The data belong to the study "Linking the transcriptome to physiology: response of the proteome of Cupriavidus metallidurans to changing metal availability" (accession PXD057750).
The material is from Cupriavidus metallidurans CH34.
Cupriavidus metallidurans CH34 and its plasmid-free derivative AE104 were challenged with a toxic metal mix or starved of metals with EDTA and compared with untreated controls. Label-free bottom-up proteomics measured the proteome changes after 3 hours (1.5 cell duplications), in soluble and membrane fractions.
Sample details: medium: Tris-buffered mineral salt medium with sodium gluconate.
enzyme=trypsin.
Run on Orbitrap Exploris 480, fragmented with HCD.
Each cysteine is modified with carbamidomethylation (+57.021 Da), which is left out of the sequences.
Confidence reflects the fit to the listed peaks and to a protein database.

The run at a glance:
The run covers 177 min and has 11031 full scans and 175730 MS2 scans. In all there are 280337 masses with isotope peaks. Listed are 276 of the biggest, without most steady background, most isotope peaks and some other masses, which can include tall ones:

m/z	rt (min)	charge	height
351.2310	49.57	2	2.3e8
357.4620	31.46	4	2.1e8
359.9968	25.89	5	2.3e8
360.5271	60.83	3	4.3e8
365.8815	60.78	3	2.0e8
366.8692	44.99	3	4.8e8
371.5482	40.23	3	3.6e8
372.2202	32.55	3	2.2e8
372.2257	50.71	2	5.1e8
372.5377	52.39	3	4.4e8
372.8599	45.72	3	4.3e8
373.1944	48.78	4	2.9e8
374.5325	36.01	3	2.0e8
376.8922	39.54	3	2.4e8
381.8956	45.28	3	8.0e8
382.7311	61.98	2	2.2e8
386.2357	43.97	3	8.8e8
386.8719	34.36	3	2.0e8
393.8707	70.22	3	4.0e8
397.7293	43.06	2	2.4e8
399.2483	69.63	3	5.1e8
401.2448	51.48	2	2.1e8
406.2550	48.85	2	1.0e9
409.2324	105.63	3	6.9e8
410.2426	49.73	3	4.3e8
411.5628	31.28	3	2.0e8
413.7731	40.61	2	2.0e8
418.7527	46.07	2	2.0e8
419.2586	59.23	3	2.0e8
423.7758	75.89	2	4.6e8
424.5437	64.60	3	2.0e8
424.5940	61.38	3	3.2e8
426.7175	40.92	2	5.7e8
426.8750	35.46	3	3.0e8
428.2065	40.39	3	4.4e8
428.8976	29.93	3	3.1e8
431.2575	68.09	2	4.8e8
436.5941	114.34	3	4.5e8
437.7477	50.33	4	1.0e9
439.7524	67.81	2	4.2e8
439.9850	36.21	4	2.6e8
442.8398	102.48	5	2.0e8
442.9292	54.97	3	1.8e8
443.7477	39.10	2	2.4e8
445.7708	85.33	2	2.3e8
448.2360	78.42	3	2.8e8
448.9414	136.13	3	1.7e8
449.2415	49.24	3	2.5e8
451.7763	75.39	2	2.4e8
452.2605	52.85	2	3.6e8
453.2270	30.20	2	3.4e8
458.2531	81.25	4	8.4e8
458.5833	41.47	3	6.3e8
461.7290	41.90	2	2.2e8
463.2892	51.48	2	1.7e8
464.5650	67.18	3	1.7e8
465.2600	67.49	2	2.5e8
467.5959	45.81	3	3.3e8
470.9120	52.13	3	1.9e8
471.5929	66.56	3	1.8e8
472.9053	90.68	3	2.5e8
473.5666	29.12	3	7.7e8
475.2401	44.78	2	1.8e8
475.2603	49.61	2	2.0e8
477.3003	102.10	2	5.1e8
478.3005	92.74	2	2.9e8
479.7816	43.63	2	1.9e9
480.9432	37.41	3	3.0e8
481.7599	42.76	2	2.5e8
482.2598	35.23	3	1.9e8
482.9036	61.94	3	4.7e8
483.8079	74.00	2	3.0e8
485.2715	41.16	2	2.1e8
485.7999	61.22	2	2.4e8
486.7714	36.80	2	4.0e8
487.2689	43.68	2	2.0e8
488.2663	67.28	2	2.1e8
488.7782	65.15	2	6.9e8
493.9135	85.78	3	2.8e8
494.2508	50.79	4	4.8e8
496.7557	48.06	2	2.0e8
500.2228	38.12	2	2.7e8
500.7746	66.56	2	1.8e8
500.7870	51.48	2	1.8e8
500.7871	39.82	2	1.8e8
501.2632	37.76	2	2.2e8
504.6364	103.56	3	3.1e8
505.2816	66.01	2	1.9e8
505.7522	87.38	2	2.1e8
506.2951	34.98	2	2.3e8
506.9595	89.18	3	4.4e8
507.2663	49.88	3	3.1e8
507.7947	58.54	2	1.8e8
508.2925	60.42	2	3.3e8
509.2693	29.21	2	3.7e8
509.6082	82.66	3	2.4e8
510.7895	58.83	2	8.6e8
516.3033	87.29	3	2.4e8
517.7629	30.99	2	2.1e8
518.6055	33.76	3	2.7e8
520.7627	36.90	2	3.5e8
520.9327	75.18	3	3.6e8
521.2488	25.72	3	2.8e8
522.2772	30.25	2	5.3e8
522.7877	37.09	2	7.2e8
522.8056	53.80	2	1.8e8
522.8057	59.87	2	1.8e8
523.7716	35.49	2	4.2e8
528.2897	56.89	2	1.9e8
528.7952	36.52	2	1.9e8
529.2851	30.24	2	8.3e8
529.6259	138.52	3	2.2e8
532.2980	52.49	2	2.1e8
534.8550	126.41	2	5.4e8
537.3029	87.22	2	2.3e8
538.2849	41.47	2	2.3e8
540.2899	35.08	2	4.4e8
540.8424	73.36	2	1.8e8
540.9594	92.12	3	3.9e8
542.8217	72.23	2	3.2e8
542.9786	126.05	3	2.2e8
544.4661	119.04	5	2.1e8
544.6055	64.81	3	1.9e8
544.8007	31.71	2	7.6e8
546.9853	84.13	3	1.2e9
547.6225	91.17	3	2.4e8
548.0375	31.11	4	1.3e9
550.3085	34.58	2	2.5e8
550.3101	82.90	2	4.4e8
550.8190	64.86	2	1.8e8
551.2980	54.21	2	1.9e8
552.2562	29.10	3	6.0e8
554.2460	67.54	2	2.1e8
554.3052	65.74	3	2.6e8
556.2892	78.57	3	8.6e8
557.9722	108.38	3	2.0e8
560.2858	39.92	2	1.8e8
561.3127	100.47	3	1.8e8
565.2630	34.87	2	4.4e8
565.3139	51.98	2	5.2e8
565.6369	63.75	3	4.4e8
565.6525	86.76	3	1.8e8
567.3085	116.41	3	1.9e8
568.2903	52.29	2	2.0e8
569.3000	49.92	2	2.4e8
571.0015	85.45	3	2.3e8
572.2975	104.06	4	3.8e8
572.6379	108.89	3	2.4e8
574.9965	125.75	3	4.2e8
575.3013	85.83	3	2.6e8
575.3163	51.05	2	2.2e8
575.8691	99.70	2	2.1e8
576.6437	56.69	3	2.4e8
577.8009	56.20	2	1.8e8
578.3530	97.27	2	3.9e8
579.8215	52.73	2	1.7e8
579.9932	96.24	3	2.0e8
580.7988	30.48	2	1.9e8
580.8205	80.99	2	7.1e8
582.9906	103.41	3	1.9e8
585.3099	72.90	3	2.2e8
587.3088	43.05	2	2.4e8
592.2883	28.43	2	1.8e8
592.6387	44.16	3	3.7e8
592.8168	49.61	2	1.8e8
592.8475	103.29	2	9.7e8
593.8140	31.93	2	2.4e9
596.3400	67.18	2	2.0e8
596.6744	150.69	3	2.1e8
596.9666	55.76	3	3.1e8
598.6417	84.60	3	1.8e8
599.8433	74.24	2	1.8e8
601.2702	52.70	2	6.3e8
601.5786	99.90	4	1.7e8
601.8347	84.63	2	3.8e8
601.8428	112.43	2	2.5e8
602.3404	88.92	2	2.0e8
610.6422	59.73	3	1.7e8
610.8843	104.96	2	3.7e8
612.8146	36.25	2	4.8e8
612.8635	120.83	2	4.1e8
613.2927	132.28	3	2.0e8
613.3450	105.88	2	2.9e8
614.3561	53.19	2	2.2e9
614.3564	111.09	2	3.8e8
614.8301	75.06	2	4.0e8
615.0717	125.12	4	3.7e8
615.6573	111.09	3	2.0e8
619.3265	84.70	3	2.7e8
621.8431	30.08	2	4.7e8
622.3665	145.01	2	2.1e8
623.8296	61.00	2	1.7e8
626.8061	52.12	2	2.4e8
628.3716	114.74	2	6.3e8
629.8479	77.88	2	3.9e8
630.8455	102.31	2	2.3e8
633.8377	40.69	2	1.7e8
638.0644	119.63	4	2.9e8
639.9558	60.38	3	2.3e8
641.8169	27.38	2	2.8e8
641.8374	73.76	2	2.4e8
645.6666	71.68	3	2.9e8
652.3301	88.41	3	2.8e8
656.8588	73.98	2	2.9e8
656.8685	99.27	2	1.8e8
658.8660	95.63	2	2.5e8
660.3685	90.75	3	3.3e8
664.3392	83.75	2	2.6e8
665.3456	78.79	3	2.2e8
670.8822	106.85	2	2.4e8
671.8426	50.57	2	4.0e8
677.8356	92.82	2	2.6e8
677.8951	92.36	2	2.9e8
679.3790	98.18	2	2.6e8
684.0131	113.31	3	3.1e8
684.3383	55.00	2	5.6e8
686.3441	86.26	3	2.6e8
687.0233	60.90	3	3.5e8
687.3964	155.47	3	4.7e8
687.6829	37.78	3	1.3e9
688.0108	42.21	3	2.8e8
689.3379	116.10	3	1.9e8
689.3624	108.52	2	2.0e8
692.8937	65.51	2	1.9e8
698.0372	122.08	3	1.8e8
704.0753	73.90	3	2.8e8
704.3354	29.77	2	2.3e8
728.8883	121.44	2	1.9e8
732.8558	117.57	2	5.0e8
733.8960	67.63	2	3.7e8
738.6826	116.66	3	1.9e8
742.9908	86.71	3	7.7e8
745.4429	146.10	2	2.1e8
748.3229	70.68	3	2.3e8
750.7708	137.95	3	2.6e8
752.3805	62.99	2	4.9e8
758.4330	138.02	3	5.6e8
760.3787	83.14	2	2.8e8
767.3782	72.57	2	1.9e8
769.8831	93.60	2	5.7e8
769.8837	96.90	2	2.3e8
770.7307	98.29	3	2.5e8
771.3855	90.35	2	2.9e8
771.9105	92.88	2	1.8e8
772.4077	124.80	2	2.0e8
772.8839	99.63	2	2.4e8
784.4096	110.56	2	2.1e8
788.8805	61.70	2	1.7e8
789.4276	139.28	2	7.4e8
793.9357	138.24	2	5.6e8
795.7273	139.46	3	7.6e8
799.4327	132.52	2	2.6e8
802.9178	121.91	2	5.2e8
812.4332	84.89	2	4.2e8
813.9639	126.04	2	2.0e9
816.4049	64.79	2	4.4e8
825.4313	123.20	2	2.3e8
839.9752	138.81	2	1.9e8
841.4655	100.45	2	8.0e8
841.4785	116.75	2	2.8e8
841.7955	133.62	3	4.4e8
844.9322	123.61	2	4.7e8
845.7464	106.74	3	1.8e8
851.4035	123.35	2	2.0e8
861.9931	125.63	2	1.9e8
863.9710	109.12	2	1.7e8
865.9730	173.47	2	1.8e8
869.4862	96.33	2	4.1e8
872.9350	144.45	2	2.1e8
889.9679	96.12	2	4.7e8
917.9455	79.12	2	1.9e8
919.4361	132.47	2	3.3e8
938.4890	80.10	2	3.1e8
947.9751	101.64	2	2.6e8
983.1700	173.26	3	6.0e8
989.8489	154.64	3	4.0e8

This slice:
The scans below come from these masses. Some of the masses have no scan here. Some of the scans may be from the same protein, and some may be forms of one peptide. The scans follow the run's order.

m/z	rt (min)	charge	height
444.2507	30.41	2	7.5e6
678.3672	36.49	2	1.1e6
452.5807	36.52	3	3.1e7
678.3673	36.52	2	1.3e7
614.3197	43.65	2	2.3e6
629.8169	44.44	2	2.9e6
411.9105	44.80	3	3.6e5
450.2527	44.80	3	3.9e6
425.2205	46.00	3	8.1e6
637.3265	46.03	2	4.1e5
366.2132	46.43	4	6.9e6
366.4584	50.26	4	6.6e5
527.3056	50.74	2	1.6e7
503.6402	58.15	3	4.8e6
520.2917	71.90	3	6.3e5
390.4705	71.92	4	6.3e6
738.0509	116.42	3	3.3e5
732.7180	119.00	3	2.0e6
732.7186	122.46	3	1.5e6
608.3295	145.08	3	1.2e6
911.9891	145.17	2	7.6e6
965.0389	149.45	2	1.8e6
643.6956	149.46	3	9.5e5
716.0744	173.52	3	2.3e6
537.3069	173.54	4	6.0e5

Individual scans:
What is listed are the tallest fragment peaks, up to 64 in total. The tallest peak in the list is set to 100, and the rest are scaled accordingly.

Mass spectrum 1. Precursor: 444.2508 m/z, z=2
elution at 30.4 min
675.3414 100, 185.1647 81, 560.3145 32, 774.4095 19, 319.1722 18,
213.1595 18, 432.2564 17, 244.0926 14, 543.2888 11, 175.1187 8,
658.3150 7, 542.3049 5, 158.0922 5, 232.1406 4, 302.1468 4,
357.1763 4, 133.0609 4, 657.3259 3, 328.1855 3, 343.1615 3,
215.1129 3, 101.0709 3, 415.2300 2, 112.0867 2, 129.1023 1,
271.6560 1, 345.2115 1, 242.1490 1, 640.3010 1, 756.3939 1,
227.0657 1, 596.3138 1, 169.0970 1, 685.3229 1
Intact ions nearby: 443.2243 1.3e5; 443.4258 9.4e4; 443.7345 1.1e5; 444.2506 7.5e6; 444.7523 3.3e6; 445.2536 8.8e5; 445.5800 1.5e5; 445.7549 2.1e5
Identified fragments: 175.1187 [y1+], 232.1406 [y2+], 319.1722 [y3+], 432.2564 [y4+], 560.3145 [y5+], 675.3414 [y6+], 774.4095 [y7+], 213.1595 [b2+], 328.1855 [b3+], 158.0922 [y1-NH3+], 215.1129 [y2-NH3+], 302.1468 [y3-NH3+], 415.2300 [y4-NH3+], 542.3049 [y5-H2O+], 543.2888 [y5-NH3+], 271.6560 [y5-H2O++], 657.3259 [y6-H2O+], 658.3150 [y6-NH3+], 756.3939 [y7-H2O+], 185.1647 [a2+], 242.1490 [int. QL], 244.0926 [int. DQ], 343.1615 [int. VDQ], 357.1763 [int. DQL], 101.0709 [Imm-Q], 112.0867 [Imm-R-NH3]
First choice: LVDQLSGR (0.99)

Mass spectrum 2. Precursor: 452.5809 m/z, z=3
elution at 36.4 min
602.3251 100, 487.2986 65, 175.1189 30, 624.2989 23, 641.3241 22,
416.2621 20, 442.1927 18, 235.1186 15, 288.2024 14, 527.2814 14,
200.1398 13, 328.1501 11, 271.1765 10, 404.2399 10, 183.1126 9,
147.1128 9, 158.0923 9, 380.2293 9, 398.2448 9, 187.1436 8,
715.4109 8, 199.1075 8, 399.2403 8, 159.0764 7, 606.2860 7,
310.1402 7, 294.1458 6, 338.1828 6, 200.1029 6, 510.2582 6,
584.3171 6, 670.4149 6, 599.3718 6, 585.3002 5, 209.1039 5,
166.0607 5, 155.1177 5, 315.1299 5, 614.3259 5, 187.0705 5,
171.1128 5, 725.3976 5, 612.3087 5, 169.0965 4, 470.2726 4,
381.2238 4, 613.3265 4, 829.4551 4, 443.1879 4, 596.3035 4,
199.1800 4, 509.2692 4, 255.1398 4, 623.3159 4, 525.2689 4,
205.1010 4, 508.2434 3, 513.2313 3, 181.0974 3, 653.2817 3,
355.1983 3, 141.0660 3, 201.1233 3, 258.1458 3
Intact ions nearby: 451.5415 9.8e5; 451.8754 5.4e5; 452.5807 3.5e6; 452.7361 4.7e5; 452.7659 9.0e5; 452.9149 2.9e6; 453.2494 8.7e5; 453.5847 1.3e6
Identified fragments: 175.1189 [y1+], 288.2024 [y2+], 416.2621 [y3+], 487.2986 [y4+], 602.3251 [y5+], 715.4109 [y6+], 829.4551 [y7+], 614.3259 [y11++], 200.1398 [b2+], 398.2448 [b4+], 527.2814 [b5+], 641.3241 [b6+], 158.0923 [y1-NH3+], 271.1765 [y2-NH3+], 399.2403 [y3-NH3+], 470.2726 [y4-NH3+], 584.3171 [y5-H2O+], 585.3002 [y5-NH3+], 183.1126 [b2-NH3+], 380.2293 [b4-H2O+], 509.2692 [b5-H2O+], 510.2582 [b5-NH3+], 255.1398 [b5-H2O++], 623.3159 [b6-H2O+], 624.2989 [b6-NH3+], 613.3265 [a6+], 159.0764 [int. DA-CO], 169.0965 [int. AP], 171.1128 [int. PT-CO], 181.0974 [int. PT-H2O], 187.0705 [int. DA], 199.1075 [int. PT], 200.1029 [int. AQ], 310.1402 [int. PTE-H2O], 315.1299 [int. DAQ], 328.1501 [int. PTE], 442.1927 [int. PTEN]
First choice: KAPTENIDAQLR (0.99)

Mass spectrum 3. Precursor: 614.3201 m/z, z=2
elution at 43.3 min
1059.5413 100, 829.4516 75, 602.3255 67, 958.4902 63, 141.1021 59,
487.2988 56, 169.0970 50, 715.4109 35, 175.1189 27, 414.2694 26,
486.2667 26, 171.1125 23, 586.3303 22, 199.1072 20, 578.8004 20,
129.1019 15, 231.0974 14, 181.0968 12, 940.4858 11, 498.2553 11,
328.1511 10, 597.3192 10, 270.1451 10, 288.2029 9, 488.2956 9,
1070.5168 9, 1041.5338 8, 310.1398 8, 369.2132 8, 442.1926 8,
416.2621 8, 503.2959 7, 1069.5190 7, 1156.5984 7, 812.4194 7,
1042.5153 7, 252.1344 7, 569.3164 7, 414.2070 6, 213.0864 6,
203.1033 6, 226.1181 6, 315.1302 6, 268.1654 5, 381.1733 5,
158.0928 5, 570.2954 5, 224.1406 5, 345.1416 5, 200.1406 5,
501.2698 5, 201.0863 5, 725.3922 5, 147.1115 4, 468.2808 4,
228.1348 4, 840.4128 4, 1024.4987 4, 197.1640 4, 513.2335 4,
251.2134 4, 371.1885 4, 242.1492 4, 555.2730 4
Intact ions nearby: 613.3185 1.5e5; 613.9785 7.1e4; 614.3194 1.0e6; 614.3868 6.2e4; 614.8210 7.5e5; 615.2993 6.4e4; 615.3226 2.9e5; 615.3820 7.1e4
Compared with scan 2, the neutral mass is about 128.10 Da lighter. The peaks in common include that scan's y1+, y2+, y3+, y4+, y5+, y6+ and y7+. Moved by the same mass: scan 2's b4+ to 270.1451 (b3+ here), b6+ to 513.2335 (b5+ here).
Identified fragments: 175.1189 [y1+], 288.2029 [y2+], 416.2621 [y3+], 487.2988 [y4+], 602.3255 [y5+], 715.4109 [y6+], 829.4516 [y7+], 958.4902 [y8+], 1059.5413 [y9+], 1156.5984 [y10+], 578.8004 [y10++], 169.0970 [b2+], 270.1451 [b3+], 513.2335 [b5+], 158.0928 [y1-NH3+], 812.4194 [y7-NH3+], 940.4858 [y8-H2O+], 1041.5338 [y9-H2O+], 1042.5153 [y9-NH3+], 252.1344 [b3-H2O+], 381.1733 [b4-H2O+], 141.1021 [a2+], 242.1492 [a3+], 171.1125 [int. PT-CO], 181.0968 [int. PT-H2O], 199.1072 [int. PT], 200.1406 [int. NI-CO], 203.1033 [int. TE-CO], 213.0864 [int. TE-H2O], 228.1348 [int. NI], 231.0974 [int. TE], 310.1398 [int. PTE-H2O], 315.1302 [int. DAQ], 328.1511 [int. PTE], 345.1416 [int. TEN], 442.1926 [int. PTEN], 555.2730 [int. PTENI]
First choice: APTENIDAQLR (0.99)

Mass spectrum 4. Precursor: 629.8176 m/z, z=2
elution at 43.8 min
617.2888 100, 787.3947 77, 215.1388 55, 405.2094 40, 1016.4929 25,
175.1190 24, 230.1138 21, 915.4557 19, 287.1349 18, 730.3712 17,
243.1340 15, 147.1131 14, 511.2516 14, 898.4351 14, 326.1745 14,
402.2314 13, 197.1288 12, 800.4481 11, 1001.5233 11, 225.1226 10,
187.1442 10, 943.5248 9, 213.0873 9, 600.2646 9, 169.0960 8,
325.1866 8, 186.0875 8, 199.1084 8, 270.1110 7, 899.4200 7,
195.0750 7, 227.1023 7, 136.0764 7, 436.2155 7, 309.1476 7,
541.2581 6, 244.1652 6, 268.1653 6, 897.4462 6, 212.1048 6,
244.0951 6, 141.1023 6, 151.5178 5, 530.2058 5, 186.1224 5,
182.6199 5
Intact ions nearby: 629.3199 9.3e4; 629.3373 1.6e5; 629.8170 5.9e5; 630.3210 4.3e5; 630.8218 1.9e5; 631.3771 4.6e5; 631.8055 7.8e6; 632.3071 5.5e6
Identified fragments: 175.1190 [y1+], 405.2094 [y3+], 617.2888 [y5+], 309.1476 [y5++], 730.3712 [y6+], 787.3947 [y7+], 915.4557 [y8+], 1016.4929 [y9+], 243.1340 [b2+], 287.1349 [y2-NH3+], 600.2646 [y5-NH3+], 897.4462 [y8-H2O+], 898.4351 [y8-NH3+], 225.1226 [b2-H2O+], 326.1745 [b3-H2O+], 511.2516 [b5-H2O+], 215.1388 [a2+], 186.0875 [int. QG], 212.1048 [int. TQ-H2O], 213.0873 [int. PD], 230.1138 [int. TQ], 268.1653 [int. GLP]
First choice: ELTQGLPDTER (0.99)

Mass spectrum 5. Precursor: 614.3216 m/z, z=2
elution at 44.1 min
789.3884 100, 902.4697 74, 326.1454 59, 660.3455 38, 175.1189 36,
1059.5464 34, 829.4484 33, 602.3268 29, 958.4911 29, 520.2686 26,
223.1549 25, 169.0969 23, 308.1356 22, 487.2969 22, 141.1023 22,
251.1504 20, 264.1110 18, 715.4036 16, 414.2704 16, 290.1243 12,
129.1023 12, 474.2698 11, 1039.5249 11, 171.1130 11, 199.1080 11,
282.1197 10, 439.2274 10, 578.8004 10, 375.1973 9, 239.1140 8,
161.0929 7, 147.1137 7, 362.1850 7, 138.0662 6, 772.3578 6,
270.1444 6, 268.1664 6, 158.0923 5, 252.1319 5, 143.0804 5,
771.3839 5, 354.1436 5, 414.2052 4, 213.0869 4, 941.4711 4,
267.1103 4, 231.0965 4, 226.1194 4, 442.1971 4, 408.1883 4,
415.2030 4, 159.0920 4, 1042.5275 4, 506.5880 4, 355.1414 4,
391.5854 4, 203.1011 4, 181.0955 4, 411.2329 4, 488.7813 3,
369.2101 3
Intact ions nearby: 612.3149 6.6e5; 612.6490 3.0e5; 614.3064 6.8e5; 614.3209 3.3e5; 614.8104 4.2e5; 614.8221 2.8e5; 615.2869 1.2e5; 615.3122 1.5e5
Same precursor as scan 3. Shared peaks include scan 3's y1+, y4+, y5+, y6+, y7+, y8+, y9+ and y10++.
Identified fragments: 175.1189 [y1+], 487.2969 [y4+], 602.3268 [y5+], 715.4036 [y6+], 829.4484 [y7+], 958.4911 [y8+], 1059.5464 [y9+], 578.8004 [y10++], 169.0969 [b2+], 270.1444 [b3+], 158.0923 [y1-NH3+], 941.4711 [y8-NH3+], 1042.5275 [y9-NH3+], 252.1319 [b3-H2O+], 141.1023 [a2+]
First choice: APTENIDAQLR (0.99)

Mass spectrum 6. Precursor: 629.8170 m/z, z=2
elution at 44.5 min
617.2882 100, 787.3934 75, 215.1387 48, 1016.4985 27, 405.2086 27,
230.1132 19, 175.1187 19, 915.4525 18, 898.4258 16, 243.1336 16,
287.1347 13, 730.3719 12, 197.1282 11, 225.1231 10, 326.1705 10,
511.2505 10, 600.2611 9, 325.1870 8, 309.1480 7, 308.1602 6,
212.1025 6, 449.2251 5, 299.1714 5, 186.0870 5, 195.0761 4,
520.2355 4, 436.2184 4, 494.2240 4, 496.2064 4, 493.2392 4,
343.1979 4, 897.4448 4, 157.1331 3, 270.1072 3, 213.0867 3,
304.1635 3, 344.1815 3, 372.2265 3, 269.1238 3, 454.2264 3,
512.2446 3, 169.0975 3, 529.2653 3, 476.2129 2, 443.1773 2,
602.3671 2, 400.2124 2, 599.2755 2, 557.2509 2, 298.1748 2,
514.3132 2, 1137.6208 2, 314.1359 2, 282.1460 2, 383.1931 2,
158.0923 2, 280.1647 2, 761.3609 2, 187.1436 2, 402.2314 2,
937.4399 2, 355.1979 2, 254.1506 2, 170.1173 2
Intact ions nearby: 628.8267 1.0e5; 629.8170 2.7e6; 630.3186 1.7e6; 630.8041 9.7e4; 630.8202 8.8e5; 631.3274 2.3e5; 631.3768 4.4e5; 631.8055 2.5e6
Same precursor as scan 4. The peaks in common include that scan's y1+, y3+, y5+, y5++, y6+, y7+, y8+ and y9+.
Identified fragments: 175.1187 [y1+], 304.1635 [y2+], 405.2086 [y3+], 520.2355 [y4+], 617.2882 [y5+], 309.1480 [y5++], 730.3719 [y6+], 787.3934 [y7+], 915.4525 [y8+], 1016.4985 [y9+], 243.1336 [b2+], 344.1815 [b3+], 529.2653 [b5+], 158.0923 [y1-NH3+], 287.1347 [y2-NH3+], 599.2755 [y5-H2O+], 600.2611 [y5-NH3+], 897.4448 [y8-H2O+], 898.4258 [y8-NH3+], 449.2251 [y8-H2O++], 225.1231 [b2-H2O+], 326.1705 [b3-H2O+], 454.2264 [b4-H2O+], 511.2505 [b5-H2O+], 215.1387 [a2+], 186.0870 [int. QG], 212.1025 [int. TQ-H2O], 213.0867 [int. PD], 230.1132 [int. TQ], 299.1714 [int. QGL], 314.1359 [int. PDT], 325.1870 [int. LTQ-H2O], 343.1979 [int. LTQ], 383.1931 [int. GLPD], 443.1773 [int. PDTE]
First choice: ELTQGLPDTER (0.99)

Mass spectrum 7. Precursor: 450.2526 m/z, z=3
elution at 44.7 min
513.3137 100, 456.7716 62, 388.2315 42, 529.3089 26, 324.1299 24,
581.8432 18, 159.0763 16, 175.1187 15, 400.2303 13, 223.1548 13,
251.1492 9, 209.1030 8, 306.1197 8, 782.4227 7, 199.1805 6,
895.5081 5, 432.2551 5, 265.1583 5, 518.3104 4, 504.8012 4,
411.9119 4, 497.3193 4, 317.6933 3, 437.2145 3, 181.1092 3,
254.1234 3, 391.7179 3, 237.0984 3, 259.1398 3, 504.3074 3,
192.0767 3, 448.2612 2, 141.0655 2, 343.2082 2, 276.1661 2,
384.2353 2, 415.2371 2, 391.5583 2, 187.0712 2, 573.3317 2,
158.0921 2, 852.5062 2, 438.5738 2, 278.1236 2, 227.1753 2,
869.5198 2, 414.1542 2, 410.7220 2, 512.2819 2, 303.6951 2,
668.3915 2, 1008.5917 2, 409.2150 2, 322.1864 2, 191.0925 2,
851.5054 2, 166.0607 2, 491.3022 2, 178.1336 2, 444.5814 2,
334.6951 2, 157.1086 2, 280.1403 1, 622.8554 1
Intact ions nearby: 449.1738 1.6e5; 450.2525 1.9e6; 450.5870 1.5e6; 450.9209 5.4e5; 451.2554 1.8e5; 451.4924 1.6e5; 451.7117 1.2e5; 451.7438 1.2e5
Identified fragments: 175.1187 [y1+], 276.1661 [y2+], 432.2551 [y4+], 529.3089 [y5+], 265.1583 [y5++], 343.2082 [y6++], 400.2303 [y7++], 456.7716 [y8++], 513.3137 [y9++], 581.8432 [y10++], 388.2315 [y10+++], 411.9119 [y11+++], 187.0712 [b2+], 324.1299 [b3+], 437.2145 [b4+], 410.7220 [b7++], 157.1086 [y1-H2O+], 158.0921 [y1-NH3+], 259.1398 [y2-NH3+], 512.2819 [y5-NH3+], 334.6951 [y6-NH3++], 782.4227 [y7-NH3+], 391.7179 [y7-NH3++], 895.5081 [y8-NH3+], 448.2612 [y8-NH3++], 1008.5917 [y9-NH3+], 504.3074 [y9-H2O++], 504.8012 [y9-NH3++], 573.3317 [y10-NH3++], 306.1197 [b3-H2O+], 159.0763 [a2+], 444.5814 [p-NH3+++], 181.1092 [int. AH-CO], 199.1805 [int. LL-CO], 209.1030 [int. AH], 223.1548 [int. HL-CO], 227.1753 [int. LL], 251.1492 [int. HL], 322.1864 [int. AHL], 384.2353 [int. LNR], 497.3193 [int. LLNR]
First choice: DAHLLNRPGVTR (0.99)

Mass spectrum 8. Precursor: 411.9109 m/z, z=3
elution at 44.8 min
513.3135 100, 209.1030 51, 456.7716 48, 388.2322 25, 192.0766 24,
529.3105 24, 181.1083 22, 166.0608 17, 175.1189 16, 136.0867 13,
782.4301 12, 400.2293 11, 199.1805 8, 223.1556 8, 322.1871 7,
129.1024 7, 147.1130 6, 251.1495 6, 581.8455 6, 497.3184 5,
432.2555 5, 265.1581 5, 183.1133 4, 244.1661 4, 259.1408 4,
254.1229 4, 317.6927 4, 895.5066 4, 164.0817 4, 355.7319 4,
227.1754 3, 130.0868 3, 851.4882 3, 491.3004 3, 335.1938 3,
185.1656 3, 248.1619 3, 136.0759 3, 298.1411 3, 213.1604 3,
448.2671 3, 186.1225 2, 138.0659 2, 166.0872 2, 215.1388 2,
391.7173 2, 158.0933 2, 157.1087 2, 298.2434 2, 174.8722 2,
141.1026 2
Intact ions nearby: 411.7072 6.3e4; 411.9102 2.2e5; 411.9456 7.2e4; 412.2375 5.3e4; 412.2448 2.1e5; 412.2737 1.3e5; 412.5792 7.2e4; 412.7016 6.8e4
Relative to scan 7, this peptide measures about 115.03 Da lighter. The two peak together, so the shorter may have broken off the longer in the ion source. The peaks in common include scan 7's y4+, y5+, y5++, y7++, y8++, y9++, y10++ and y10+++. Shifted by that mass: scan 7's b3+ to 209.1030 (b2+ here), b4+ to 322.1871 (b3+ here).
Identified fragments: 175.1189 [y1+], 432.2555 [y4+], 529.3105 [y5+], 265.1581 [y5++], 400.2293 [y7++], 456.7716 [y8++], 513.3135 [y9++], 581.8455 [y10++], 388.2322 [y10+++], 209.1030 [b2+], 322.1871 [b3+], 157.1087 [y1-H2O+], 158.0933 [y1-NH3+], 259.1408 [y2-NH3+], 782.4301 [y7-NH3+], 391.7173 [y7-NH3++], 895.5066 [y8-NH3+], 181.1083 [a2+], 199.1805 [int. LL-CO], 223.1556 [int. HL-CO], 227.1754 [int. LL], 251.1495 [int. HL], 497.3184 [int. LLNR]
First choice: AHLLNRPGVTR (0.99)

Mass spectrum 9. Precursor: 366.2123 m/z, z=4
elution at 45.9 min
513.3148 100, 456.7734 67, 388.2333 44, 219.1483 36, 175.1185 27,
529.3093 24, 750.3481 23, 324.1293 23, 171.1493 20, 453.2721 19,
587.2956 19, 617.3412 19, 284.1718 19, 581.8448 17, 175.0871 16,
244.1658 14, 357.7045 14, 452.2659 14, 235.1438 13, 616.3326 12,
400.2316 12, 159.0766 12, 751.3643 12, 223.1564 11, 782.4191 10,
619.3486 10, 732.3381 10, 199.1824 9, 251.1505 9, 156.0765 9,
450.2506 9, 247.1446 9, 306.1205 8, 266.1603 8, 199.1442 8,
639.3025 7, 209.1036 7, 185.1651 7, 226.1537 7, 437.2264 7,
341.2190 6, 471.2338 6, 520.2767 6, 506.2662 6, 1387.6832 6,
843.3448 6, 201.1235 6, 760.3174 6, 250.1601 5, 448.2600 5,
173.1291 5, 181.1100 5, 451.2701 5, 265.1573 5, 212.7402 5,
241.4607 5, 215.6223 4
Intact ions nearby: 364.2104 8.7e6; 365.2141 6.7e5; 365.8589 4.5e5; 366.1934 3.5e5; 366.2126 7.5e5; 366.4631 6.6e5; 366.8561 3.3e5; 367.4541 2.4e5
Relative to scan 7, the neutral mass is about 113.08 Da heavier. Shared peaks include that scan's y1+, y5+, y5++, y7++, y8++, y9++, y10++ and y10+++.
Identified fragments: 175.1185 [y1+], 529.3093 [y5+], 265.1573 [y5++], 400.2316 [y7++], 456.7734 [y8++], 513.3148 [y9++], 581.8448 [y10++], 388.2333 [y10+++], 450.2506 [y12+++], 782.4191 [y7-NH3+], 448.2600 [y8-NH3++], 201.1235 [a2+], 181.1100 [int. AH-CO], 209.1036 [int. AH], 223.1564 [int. HL-CO], 251.1505 [int. HL], 324.1293 [int. DAH], 341.2190 [int. LLN]
First choice: IDAHLLNRPGVTR (0.99)

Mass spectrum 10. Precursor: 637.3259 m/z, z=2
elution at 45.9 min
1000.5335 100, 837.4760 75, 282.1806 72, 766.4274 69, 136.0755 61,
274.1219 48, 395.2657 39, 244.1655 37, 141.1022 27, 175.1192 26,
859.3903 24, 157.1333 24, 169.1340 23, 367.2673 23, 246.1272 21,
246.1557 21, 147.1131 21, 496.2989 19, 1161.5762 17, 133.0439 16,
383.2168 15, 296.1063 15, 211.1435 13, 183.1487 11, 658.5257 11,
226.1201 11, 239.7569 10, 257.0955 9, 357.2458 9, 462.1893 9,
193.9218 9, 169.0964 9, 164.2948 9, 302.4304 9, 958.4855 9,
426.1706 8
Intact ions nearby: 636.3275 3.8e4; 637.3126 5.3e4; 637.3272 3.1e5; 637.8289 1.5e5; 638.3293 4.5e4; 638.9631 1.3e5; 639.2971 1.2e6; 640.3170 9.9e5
Identified fragments: 175.1192 [y1+], 246.1557 [y2+], 383.2168 [y3+], 496.2989 [y4+], 766.4274 [y7+], 837.4760 [y8+], 1000.5335 [y9+], 274.1219 [b2+], 246.1272 [a2+], 133.0439 [Imm-C(cam)], 136.0755 [Imm-Y]
First choice: LCYAGNVLHAR (0.99)

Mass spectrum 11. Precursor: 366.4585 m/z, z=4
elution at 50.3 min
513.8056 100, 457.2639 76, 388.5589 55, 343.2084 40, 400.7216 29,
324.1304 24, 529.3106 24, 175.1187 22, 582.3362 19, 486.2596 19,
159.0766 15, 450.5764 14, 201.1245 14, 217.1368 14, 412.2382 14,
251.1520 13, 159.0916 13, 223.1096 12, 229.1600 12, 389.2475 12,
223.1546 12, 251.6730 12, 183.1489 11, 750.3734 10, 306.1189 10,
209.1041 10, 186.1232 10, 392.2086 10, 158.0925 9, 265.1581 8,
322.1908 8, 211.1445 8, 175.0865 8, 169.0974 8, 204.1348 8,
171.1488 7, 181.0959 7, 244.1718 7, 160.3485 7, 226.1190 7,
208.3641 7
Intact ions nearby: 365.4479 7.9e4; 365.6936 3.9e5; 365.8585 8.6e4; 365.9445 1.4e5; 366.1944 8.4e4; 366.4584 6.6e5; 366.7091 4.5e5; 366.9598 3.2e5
Relative to scan 9, the neutral mass is about 0.98 Da heavier. Shared peaks include that scan's y1+, y5+ and y5++. Shifted by that mass, divided by the ion's charge: scan 9's y7++ to 400.7216, y8++ to 457.2639, y9++ to 513.8056, y10++ to 582.3362, y10+++ to 388.5589.
Identified fragments: 175.1187 [y1+], 529.3106 [y5+], 265.1581 [y5++], 343.2084 [y6++], 400.7216 [y7++], 457.2639 [y8++], 513.8056 [y9++], 582.3362 [y10++], 388.5589 [y10+++], 412.2382 [y11+++], 450.5764 [y12+++], 158.0925 [y1-NH3+], 392.2086 [y7-NH3++], 201.1245 [a2+], 209.1041 [int. AH], 223.1546 [int. HL-CO], 251.1520 [int. HL], 324.1304 [int. DAH]
First choice: IDAHLLN[Deamidated]RPGVTR (0.99)

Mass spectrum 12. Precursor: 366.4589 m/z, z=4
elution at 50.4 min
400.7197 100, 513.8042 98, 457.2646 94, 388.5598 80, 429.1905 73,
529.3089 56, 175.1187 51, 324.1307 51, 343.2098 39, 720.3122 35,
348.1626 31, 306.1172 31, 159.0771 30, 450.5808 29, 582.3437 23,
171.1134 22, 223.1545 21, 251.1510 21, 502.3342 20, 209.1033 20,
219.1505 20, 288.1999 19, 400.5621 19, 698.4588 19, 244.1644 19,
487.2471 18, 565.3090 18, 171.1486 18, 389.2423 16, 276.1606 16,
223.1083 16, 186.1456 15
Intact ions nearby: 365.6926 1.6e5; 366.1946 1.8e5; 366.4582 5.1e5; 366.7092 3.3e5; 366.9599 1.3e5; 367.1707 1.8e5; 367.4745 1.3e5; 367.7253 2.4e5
The same precursor as scan 11 and at about the same time. Recurring here: that scan's y1+, y5+, y6++, y7++, y8++, y9++, y10+++ and y12+++.
Identified fragments: 175.1187 [y1+], 529.3089 [y5+], 343.2098 [y6++], 400.7197 [y7++], 457.2646 [y8++], 513.8042 [y9++], 388.5598 [y10+++], 450.5808 [y12+++], 209.1033 [int. AH], 223.1545 [int. HL-CO], 251.1510 [int. HL], 324.1307 [int. DAH]
First choice: IDAHLLN[Deamidated]RPGVTR (0.99)

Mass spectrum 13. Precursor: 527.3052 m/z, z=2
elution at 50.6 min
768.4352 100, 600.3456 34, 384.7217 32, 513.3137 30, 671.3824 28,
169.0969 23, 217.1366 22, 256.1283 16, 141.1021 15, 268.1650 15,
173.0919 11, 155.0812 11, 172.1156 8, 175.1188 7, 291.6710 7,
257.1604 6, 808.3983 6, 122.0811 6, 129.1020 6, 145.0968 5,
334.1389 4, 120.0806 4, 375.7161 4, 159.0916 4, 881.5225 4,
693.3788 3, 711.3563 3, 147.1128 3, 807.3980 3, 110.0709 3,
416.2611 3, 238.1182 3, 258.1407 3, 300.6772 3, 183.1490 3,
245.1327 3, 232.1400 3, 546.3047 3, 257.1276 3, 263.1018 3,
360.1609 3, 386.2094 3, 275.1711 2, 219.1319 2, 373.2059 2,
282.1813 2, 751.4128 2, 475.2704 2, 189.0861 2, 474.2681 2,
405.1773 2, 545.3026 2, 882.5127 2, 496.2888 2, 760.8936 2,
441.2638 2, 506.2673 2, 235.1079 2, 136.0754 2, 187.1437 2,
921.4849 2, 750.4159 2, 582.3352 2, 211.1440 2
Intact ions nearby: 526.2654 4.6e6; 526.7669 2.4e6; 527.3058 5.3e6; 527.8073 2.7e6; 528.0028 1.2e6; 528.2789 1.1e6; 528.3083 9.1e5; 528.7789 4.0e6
Identified fragments: 175.1188 [y1+], 232.1400 [y2+], 416.2611 [y4+], 513.3137 [y5+], 257.1604 [y5++], 600.3456 [y6+], 300.6772 [y6++], 671.3824 [y7+], 768.4352 [y8+], 384.7217 [y8++], 881.5225 [y9+], 441.2638 [y9++], 173.0919 [b2+], 496.2888 [y5-NH3+], 582.3352 [y6-H2O+], 291.6710 [y6-H2O++], 751.4128 [y8-NH3+], 375.7161 [y8-H2O++], 155.0812 [b2-H2O+], 268.1650 [b3-H2O+], 145.0968 [a2+], 141.1021 [int. PA-CO], 169.0969 [int. PA], 183.1490 [int. LP-CO], 211.1440 [int. LP], 238.1182 [int. PAS-H2O], 256.1283 [int. PAS], 282.1813 [int. LPA]
First choice: ATLPASPAIGR (0.99)

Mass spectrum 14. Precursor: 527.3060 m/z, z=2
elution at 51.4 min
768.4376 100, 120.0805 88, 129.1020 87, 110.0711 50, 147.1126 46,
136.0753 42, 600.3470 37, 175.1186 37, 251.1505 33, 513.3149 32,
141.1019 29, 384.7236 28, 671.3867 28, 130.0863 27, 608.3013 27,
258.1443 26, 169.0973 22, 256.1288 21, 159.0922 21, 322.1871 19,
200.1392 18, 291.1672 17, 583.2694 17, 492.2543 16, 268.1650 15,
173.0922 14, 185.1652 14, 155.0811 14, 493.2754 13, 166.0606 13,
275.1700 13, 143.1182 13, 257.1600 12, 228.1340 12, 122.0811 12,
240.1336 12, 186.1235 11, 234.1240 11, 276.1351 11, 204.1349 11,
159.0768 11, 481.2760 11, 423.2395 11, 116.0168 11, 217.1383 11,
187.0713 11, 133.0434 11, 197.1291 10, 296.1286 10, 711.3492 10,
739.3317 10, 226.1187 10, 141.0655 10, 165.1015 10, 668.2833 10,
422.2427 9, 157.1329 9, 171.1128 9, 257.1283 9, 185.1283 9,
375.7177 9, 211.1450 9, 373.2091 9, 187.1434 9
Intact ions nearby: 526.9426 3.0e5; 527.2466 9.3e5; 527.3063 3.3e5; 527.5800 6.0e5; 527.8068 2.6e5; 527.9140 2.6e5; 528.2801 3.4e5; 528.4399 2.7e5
Same precursor as scan 13. Shared peaks include scan 13's b2+, y1+, y5+, y5++, y6+, y7+, y8+ and y8++.
Identified fragments: 175.1186 [y1+], 513.3149 [y5+], 257.1600 [y5++], 600.3470 [y6+], 671.3867 [y7+], 768.4376 [y8+], 384.7236 [y8++], 173.0922 [b2+], 375.7177 [y8-H2O++], 155.0811 [b2-H2O+], 268.1650 [b3-H2O+], 256.1288 [int. PAS]
First choice: ATLPASPAIGR (0.99)
Further peaks fit a co-eluting peptide: IHATCM[Oxidation]ELDAFQK [z=3] - 147.1126 [y1+], 251.1505 [b2+], 275.1700 [y2+], 322.1871 [b3+], 422.2427 [y3+], 493.2754 [y4+], 583.2694 [b5+], 608.3013 [y5+]

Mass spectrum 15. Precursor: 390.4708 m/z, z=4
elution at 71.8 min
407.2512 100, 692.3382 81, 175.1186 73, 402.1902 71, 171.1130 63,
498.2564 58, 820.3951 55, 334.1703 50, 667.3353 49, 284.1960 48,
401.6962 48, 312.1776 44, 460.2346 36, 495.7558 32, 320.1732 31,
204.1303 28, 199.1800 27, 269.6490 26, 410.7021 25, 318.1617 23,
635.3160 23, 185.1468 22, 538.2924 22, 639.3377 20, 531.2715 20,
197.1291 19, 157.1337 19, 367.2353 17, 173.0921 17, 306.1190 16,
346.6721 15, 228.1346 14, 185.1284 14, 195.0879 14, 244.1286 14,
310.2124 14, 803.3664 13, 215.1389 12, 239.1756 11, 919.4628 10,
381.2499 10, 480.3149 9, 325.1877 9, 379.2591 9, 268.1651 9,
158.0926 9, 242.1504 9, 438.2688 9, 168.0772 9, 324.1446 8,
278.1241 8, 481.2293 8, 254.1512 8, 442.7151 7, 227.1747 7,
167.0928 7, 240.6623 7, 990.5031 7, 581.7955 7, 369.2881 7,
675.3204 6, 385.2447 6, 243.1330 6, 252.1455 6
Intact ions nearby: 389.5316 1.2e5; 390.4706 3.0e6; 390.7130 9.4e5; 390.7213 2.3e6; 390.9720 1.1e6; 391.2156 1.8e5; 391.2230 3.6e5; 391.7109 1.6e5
Identified fragments: 175.1186 [y1+], 312.1776 [y2+], 498.2564 [y3+], 635.3160 [y4+], 318.1617 [y4++], 692.3382 [y5+], 346.6721 [y5++], 820.3951 [y6+], 410.7021 [y6++], 919.4628 [y7+], 460.2346 [y7++], 990.5031 [y8+], 495.7558 [y8++], 531.2715 [y9++], 581.7955 [y10++], 171.1130 [b2+], 284.1960 [b3+], 158.0926 [y1-NH3+], 481.2293 [y3-NH3+], 803.3664 [y6-NH3+], 402.1902 [y6-NH3++], 480.3149 [b5-H2O+], 157.1337 [int. AL-CO], 167.0928 [int. GH-CO], 173.0921 [int. TA], 185.1284 [int. AL], 195.0879 [int. GH], 197.1291 [int. IT-H2O], 199.1800 [int. LI-CO], 215.1389 [int. IT], 227.1747 [int. LI], 228.1346 [int. VQ], 242.1504 [int. AAV], 244.1286 [int. TAA], 324.1446 [int. HW]
First choice: VALITAAVQGHWHR (0.99)

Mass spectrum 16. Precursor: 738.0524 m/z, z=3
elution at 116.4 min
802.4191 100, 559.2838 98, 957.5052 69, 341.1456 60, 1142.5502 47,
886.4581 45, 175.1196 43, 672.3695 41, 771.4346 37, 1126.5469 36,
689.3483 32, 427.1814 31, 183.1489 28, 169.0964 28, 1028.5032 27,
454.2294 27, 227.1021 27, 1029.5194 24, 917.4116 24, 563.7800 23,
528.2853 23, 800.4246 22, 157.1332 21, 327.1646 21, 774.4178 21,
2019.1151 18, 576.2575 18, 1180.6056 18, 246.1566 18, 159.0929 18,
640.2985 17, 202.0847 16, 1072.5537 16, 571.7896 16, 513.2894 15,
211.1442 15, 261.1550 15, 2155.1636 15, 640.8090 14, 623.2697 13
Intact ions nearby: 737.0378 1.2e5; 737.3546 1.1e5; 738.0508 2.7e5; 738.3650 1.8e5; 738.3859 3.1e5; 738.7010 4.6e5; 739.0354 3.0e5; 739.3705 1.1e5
Identified fragments: 175.1196 [y1+], 246.1566 [y2+], 559.2838 [y5+], 672.3695 [y6+], 771.4346 [y7+], 886.4581 [y8+], 957.5052 [y9+], 202.0847 [b2+], 576.2575 [b4+], 689.3483 [b5+], 802.4191 [b6+], 1028.5032 [b8+], 1142.5502 [b9+], 571.7896 [b9++], 183.1489 [int. LP-CO], 211.1442 [int. LP], 227.1021 [int. PE], 341.1456 [int. PEN], 454.2294 [int. LPEN], 640.2985 [int. PENIAD], 159.0929 [Imm-W]
First choice: SNRW[Dioxidation]LLPENIADVLPSEAR (0.85)

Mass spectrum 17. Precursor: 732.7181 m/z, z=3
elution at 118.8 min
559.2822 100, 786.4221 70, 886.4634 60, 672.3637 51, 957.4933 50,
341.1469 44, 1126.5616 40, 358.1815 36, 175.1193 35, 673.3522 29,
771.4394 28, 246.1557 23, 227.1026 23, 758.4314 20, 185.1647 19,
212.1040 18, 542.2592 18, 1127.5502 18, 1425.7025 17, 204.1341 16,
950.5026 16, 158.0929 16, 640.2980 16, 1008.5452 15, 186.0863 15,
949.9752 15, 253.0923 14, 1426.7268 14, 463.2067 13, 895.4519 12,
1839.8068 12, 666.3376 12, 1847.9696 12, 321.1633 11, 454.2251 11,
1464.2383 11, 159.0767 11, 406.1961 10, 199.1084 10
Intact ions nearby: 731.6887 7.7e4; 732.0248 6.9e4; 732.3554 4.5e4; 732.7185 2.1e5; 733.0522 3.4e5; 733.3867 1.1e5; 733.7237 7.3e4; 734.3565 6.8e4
Relative to scan 16, the neutral mass is about 16.00 Da lighter. Shared peaks include that scan's y1+, y2+, y5+, y6+, y7+, y8+ and y9+. Shifted by that mass: that scan's b5+ to 673.3522, b6+ to 786.4221, b9+ to 1126.5616.
Identified fragments: 175.1193 [y1+], 246.1557 [y2+], 559.2822 [y5+], 672.3637 [y6+], 771.4394 [y7+], 886.4634 [y8+], 957.4933 [y9+], 358.1815 [b3+], 673.3522 [b5+], 786.4221 [b6+], 1126.5616 [b9+], 1425.7025 [b12+], 158.0929 [y1-NH3+], 542.2592 [y5-NH3+], 758.4314 [a6+], 199.1084 [int. PE-CO], 227.1026 [int. PE], 341.1469 [int. PEN], 454.2251 [int. LPEN]
First choice: SNRW[Oxidation]LLPENIADVLPSEAR (0.70)

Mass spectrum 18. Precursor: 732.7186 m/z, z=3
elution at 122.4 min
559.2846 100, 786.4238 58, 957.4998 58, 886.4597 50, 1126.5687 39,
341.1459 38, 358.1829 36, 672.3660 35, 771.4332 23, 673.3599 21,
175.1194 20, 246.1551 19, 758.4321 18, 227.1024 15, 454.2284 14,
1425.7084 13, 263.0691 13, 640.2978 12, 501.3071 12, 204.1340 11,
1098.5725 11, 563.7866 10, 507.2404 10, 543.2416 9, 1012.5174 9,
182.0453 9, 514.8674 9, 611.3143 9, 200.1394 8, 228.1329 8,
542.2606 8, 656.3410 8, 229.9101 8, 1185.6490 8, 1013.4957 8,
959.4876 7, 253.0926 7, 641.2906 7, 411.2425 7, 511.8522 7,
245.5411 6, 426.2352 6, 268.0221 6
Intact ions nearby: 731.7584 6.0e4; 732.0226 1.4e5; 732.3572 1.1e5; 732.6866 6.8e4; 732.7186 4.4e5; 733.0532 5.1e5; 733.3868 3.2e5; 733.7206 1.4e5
Against scan 16, the neutral mass is about 16.00 Da lighter. Shared peaks include that scan's y1+, y2+, y5+, y6+, y7+, y8+ and y9+. Moved by the same mass, divided by the ion's charge: that scan's b6+ to 786.4238, b8+ to 1012.5174, b9+ to 1126.5687, b9++ to 563.7866.
Identified fragments: 175.1194 [y1+], 246.1551 [y2+], 559.2846 [y5+], 672.3660 [y6+], 771.4332 [y7+], 886.4597 [y8+], 957.4998 [y9+], 358.1829 [b3+], 786.4238 [b6+], 1012.5174 [b8+], 1126.5687 [b9+], 563.7866 [b9++], 1425.7084 [b12+], 542.2606 [y5-NH3+], 758.4321 [a6+], 1098.5725 [p++], 200.1394 [int. NI-CO], 227.1024 [int. PE], 228.1329 [int. NI], 341.1459 [int. PEN], 454.2284 [int. LPEN]
First choice: SNRW[Oxidation]LLPENIADVLPSEAR (0.70)

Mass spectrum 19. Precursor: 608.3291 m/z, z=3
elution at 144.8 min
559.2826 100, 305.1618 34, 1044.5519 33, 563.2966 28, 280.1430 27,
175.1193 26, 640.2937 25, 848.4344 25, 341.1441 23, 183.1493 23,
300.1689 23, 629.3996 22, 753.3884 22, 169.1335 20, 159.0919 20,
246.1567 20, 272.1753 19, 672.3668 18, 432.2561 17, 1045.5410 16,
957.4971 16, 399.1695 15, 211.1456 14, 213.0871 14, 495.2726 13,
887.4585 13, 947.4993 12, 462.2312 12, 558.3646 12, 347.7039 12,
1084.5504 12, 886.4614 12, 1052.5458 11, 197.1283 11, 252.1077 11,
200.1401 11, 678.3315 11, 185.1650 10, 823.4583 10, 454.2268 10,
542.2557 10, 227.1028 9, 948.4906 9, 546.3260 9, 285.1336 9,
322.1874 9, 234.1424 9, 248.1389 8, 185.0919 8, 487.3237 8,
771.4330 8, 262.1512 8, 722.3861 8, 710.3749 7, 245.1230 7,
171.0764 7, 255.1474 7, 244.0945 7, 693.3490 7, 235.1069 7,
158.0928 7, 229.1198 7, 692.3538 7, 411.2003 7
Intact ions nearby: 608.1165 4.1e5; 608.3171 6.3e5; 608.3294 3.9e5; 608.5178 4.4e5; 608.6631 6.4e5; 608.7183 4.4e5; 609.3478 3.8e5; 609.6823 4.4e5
Relative to scan 16, the neutral mass is about 389.17 Da lighter. The peaks in common include that scan's y1+, y2+, y5+, y6+, y7+, y8+ and y9+. Shifted by that mass: scan 16's b9+ to 753.3884 (b6+ here).
Identified fragments: 175.1193 [y1+], 246.1567 [y2+], 462.2312 [y4+], 559.2826 [y5+], 280.1430 [y5++], 672.3668 [y6+], 771.4330 [y7+], 886.4614 [y8+], 957.4971 [y9+], 300.1689 [b2+], 753.3884 [b6+], 1052.5458 [b9+], 158.0928 [y1-NH3+], 542.2557 [y5-NH3+], 272.1753 [a2+], 341.1441 [int. PEN], 454.2268 [int. LPEN], 640.2937 [int. PENIAD], 159.0919 [Imm-W]
First choice: WLLPENIADVLPSEAR (0.99)
Further peaks fit a co-eluting peptide: PIFHNLPDWLAHLETAHPVGIDMGLSR [z=5] - 211.1456 [b2+], 262.1512 [y2+], 432.2561 [y4+], 495.2726 [b4+], 563.2966 [y5+], 947.4993 [y9+], 1044.5519 [y10+]

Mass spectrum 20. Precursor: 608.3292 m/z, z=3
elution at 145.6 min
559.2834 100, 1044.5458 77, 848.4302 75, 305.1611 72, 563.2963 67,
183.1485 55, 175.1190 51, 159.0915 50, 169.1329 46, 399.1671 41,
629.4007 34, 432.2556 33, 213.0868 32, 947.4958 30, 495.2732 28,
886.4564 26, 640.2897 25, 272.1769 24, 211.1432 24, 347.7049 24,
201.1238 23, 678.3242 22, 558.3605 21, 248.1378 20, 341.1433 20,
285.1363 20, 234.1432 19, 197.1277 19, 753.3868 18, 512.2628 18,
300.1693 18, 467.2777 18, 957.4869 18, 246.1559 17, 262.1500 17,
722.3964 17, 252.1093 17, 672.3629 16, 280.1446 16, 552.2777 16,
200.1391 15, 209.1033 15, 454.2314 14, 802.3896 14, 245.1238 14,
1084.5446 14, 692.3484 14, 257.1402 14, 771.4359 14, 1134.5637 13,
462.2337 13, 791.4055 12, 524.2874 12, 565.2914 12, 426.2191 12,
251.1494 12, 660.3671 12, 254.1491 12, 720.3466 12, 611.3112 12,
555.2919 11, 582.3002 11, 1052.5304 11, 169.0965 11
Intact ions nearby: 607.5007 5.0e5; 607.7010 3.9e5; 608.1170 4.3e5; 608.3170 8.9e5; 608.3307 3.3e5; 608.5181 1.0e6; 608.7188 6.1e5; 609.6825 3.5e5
Same precursor as scan 19. The peaks in common include scan 19's y2+, y4+, y5+, y5++, y6+, y7+, y8+ and y9+.
Identified fragments: 175.1190 [y1+], 246.1559 [y2+], 462.2337 [y4+], 559.2834 [y5+], 280.1446 [y5++], 672.3629 [y6+], 771.4359 [y7+], 886.4564 [y8+], 957.4869 [y9+], 300.1693 [b2+], 753.3868 [b6+], 1052.5304 [b9+], 1134.5637 [b10-NH3+], 272.1769 [a2+], 341.1433 [int. PEN], 454.2314 [int. LPEN], 640.2897 [int. PENIAD], 159.0915 [Imm-W]
First choice: WLLPENIADVLPSEAR (0.99)
Further peaks fit a co-eluting peptide: PIFHNLPDWLAHLETAHPVGIDMGLSR [z=5] - 211.1432 [b2+], 262.1500 [y2+], 432.2556 [y4+], 495.2732 [b4+], 563.2963 [y5+], 678.3242 [y6+], 722.3964 [b6+], 791.4055 [y7+], 848.4302 [y8+], 947.4958 [y9+], 1044.5458 [y10+]

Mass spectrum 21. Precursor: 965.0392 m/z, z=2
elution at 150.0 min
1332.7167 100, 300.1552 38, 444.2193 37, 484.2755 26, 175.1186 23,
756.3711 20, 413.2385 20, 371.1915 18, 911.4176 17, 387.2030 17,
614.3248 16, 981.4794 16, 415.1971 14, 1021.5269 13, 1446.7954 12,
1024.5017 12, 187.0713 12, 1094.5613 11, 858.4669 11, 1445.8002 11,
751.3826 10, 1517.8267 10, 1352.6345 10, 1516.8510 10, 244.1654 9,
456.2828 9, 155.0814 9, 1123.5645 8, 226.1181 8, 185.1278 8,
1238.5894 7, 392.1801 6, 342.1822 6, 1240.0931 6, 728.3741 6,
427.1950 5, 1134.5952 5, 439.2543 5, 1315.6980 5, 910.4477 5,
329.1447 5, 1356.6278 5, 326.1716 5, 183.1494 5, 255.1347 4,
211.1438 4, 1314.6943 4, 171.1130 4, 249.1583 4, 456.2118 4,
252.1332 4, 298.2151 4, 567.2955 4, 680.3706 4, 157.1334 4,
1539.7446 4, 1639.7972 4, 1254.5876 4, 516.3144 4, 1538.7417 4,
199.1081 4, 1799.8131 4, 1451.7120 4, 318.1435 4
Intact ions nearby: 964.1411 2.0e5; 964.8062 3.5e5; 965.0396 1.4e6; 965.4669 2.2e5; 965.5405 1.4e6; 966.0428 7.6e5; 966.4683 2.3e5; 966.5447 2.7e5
Identified fragments: 175.1186 [y1+], 516.3144 [y4+], 858.4669 [y8+], 1021.5269 [y9+], 1332.7167 [y12+], 1445.8002 [y13+], 187.0713 [b2+], 300.1552 [b3+], 413.2385 [b4+], 484.2755 [b5+], 1314.6943 [y12-H2O+], 1315.6980 [y12-NH3+], 456.2828 [a5+], 157.1334 [int. AL-CO], 171.1130 [int. PT-CO], 183.1494 [int. LP-CO], 185.1278 [int. AL], 199.1081 [int. PT], 211.1438 [int. LP], 1446.7954 [y13+ isotope]
First choice: DALLALPTLYGGVEVIER (0.99)

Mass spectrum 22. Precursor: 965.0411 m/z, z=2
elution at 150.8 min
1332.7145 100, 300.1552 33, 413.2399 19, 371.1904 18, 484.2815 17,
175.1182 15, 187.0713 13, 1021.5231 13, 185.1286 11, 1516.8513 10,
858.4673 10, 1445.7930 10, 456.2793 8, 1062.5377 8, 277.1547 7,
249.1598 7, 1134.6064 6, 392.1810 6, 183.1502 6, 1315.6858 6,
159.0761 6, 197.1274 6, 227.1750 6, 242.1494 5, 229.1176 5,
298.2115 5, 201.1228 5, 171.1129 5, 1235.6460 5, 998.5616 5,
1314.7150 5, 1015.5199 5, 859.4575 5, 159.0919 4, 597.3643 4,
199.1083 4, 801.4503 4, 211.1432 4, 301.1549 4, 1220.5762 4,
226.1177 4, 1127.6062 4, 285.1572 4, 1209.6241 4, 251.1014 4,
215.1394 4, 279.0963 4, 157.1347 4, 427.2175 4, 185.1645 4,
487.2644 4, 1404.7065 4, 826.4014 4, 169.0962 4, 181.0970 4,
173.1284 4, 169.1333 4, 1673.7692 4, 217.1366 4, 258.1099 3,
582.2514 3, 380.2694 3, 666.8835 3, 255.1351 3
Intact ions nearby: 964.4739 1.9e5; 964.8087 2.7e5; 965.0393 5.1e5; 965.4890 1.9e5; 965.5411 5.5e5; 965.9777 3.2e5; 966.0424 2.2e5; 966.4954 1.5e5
Same precursor as scan 21. Recurring here: scan 21's b3+, b4+, b5+, y1+, y8+, y9+, y12+ and y13+.
Identified fragments: 175.1182 [y1+], 801.4503 [y7+], 858.4673 [y8+], 1021.5231 [y9+], 1134.6064 [y10+], 1235.6460 [y11+], 1332.7145 [y12+], 1445.7930 [y13+], 1516.8513 [y14+], 187.0713 [b2+], 300.1552 [b3+], 413.2399 [b4+], 484.2815 [b5+], 597.3643 [b6+], 1314.7150 [y12-H2O+], 1315.6858 [y12-NH3+], 159.0761 [a2+], 456.2793 [a5+], 157.1347 [int. AL-CO], 171.1129 [int. PT-CO], 181.0970 [int. PT-H2O], 183.1502 [int. LP-CO], 185.1286 [int. AL], 197.1274 [int. TL-H2O], 199.1083 [int. PT], 201.1228 [int. VE-CO], 211.1432 [int. LP], 215.1394 [int. TL], 227.1750 [int. LL], 229.1176 [int. VE], 249.1598 [int. LY-CO], 277.1547 [int. LY], 298.2115 [int. ALL]
First choice: DALLALPTLYGGVEVIER (0.99)

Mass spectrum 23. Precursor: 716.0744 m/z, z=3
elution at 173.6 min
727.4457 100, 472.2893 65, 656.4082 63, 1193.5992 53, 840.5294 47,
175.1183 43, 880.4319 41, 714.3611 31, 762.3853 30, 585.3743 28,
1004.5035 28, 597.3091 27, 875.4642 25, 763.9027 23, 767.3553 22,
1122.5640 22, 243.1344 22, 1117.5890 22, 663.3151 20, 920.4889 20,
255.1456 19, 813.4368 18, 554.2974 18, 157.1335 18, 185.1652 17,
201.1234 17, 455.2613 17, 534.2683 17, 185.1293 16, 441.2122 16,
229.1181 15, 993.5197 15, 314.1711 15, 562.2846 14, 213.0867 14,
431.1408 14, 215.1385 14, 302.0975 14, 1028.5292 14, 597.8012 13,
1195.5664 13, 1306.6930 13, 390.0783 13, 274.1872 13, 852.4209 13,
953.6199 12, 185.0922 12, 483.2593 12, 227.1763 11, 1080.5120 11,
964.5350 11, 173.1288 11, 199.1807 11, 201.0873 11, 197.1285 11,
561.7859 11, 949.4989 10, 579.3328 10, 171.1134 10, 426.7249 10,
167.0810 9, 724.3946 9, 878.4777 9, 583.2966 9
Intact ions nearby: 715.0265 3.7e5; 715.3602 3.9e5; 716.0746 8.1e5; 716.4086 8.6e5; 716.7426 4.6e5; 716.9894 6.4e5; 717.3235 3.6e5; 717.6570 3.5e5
Identified fragments: 175.1183 [y1+], 472.2893 [y4+], 585.3743 [y5+], 656.4082 [y6+], 727.4457 [y7+], 840.5294 [y8+], 953.6199 [y9+], 229.1181 [b2+], 767.3553 [b7+], 880.4319 [b8+], 993.5197 [b9+], 1122.5640 [b10+], 561.7859 [b10++], 1193.5992 [b11+], 597.3091 [b11++], 1306.6930 [b12+], 455.2613 [y4-NH3+], 201.1234 [a2+], 157.1335 [int. AL-CO], 167.0810 [int. PS-H2O], 171.1134 [int. GI], 185.0922 [int. PS], 185.1293 [int. AL], 199.1807 [int. IL-CO], 201.0873 [int. EA], 215.1385 [int. LE-CO], 227.1763 [int. IL], 243.1344 [int. LE], 314.1711 [int. LEA], 562.2846 [b10++ isotope]
First choice: LDLCHAGILEALLAALPSIR (0.99)

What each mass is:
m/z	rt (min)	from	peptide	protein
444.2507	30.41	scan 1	LVDQLSGR	hisZ
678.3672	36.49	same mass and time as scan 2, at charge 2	KAPTENIDAQLR	ttk
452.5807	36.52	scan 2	KAPTENIDAQLR	ttk
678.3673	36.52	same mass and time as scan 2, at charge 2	KAPTENIDAQLR	ttk
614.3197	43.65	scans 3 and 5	APTENIDAQLR	ttk
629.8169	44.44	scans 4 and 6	ELTQGLPDTER	hisZ
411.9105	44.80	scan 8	AHLLNRPGVTR	hisZ
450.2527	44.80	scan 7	DAHLLNRPGVTR	hisZ
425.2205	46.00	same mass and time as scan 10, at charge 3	LCYAGNVLHAR	hisZ
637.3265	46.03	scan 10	LCYAGNVLHAR	hisZ
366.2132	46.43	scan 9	IDAHLLNRPGVTR	hisZ
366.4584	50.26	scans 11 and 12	IDAHLLN[Deamidated]RPGVTR	hisZ
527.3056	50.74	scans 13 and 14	ATLPASPAIGR	hisZ
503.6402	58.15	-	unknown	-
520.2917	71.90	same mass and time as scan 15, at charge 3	VALITAAVQGHWHR	ttk
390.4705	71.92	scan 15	VALITAAVQGHWHR	ttk
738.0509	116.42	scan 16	SNRW[Dioxidation]LLPENIADVLPSEAR	hisZ
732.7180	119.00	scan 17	SNRW[Oxidation]LLPENIADVLPSEAR (uncertain)	hisZ, if the peptide is right
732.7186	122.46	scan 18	SNRW[Oxidation]LLPENIADVLPSEAR (uncertain)	hisZ, if the peptide is right
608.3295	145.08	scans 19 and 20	WLLPENIADVLPSEAR	hisZ
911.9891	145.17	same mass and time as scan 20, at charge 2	WLLPENIADVLPSEAR	hisZ
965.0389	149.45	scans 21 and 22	DALLALPTLYGGVEVIER	hisZ
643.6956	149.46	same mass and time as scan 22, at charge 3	DALLALPTLYGGVEVIER	hisZ
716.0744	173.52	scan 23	LDLCHAGILEALLAALPSIR	hisZ
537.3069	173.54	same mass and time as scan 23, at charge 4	LDLCHAGILEALLAALPSIR	hisZ

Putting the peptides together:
- Scans 1, 4, 6, 7, 8, 9, 10, 11, 12, 13, 14, 16, 19, 20, 21, 22 and 23: 11 peptides of ATP phosphoribosyltransferase regulatory subunit (hisZ, Q1LLK0). These scans cover residues 2-20, 67-74, 89-112, 159-178, 198-226 and 229-239 of its 383 residues. Scans 17 and 18 may belong here too.
- Scans 2, 3, 5 and 15: 3 peptides of Transcriptional regulator, TetR family (ttk, Q1LS48). These scans cover residues 180-193 and 201-212 of its 216 residues.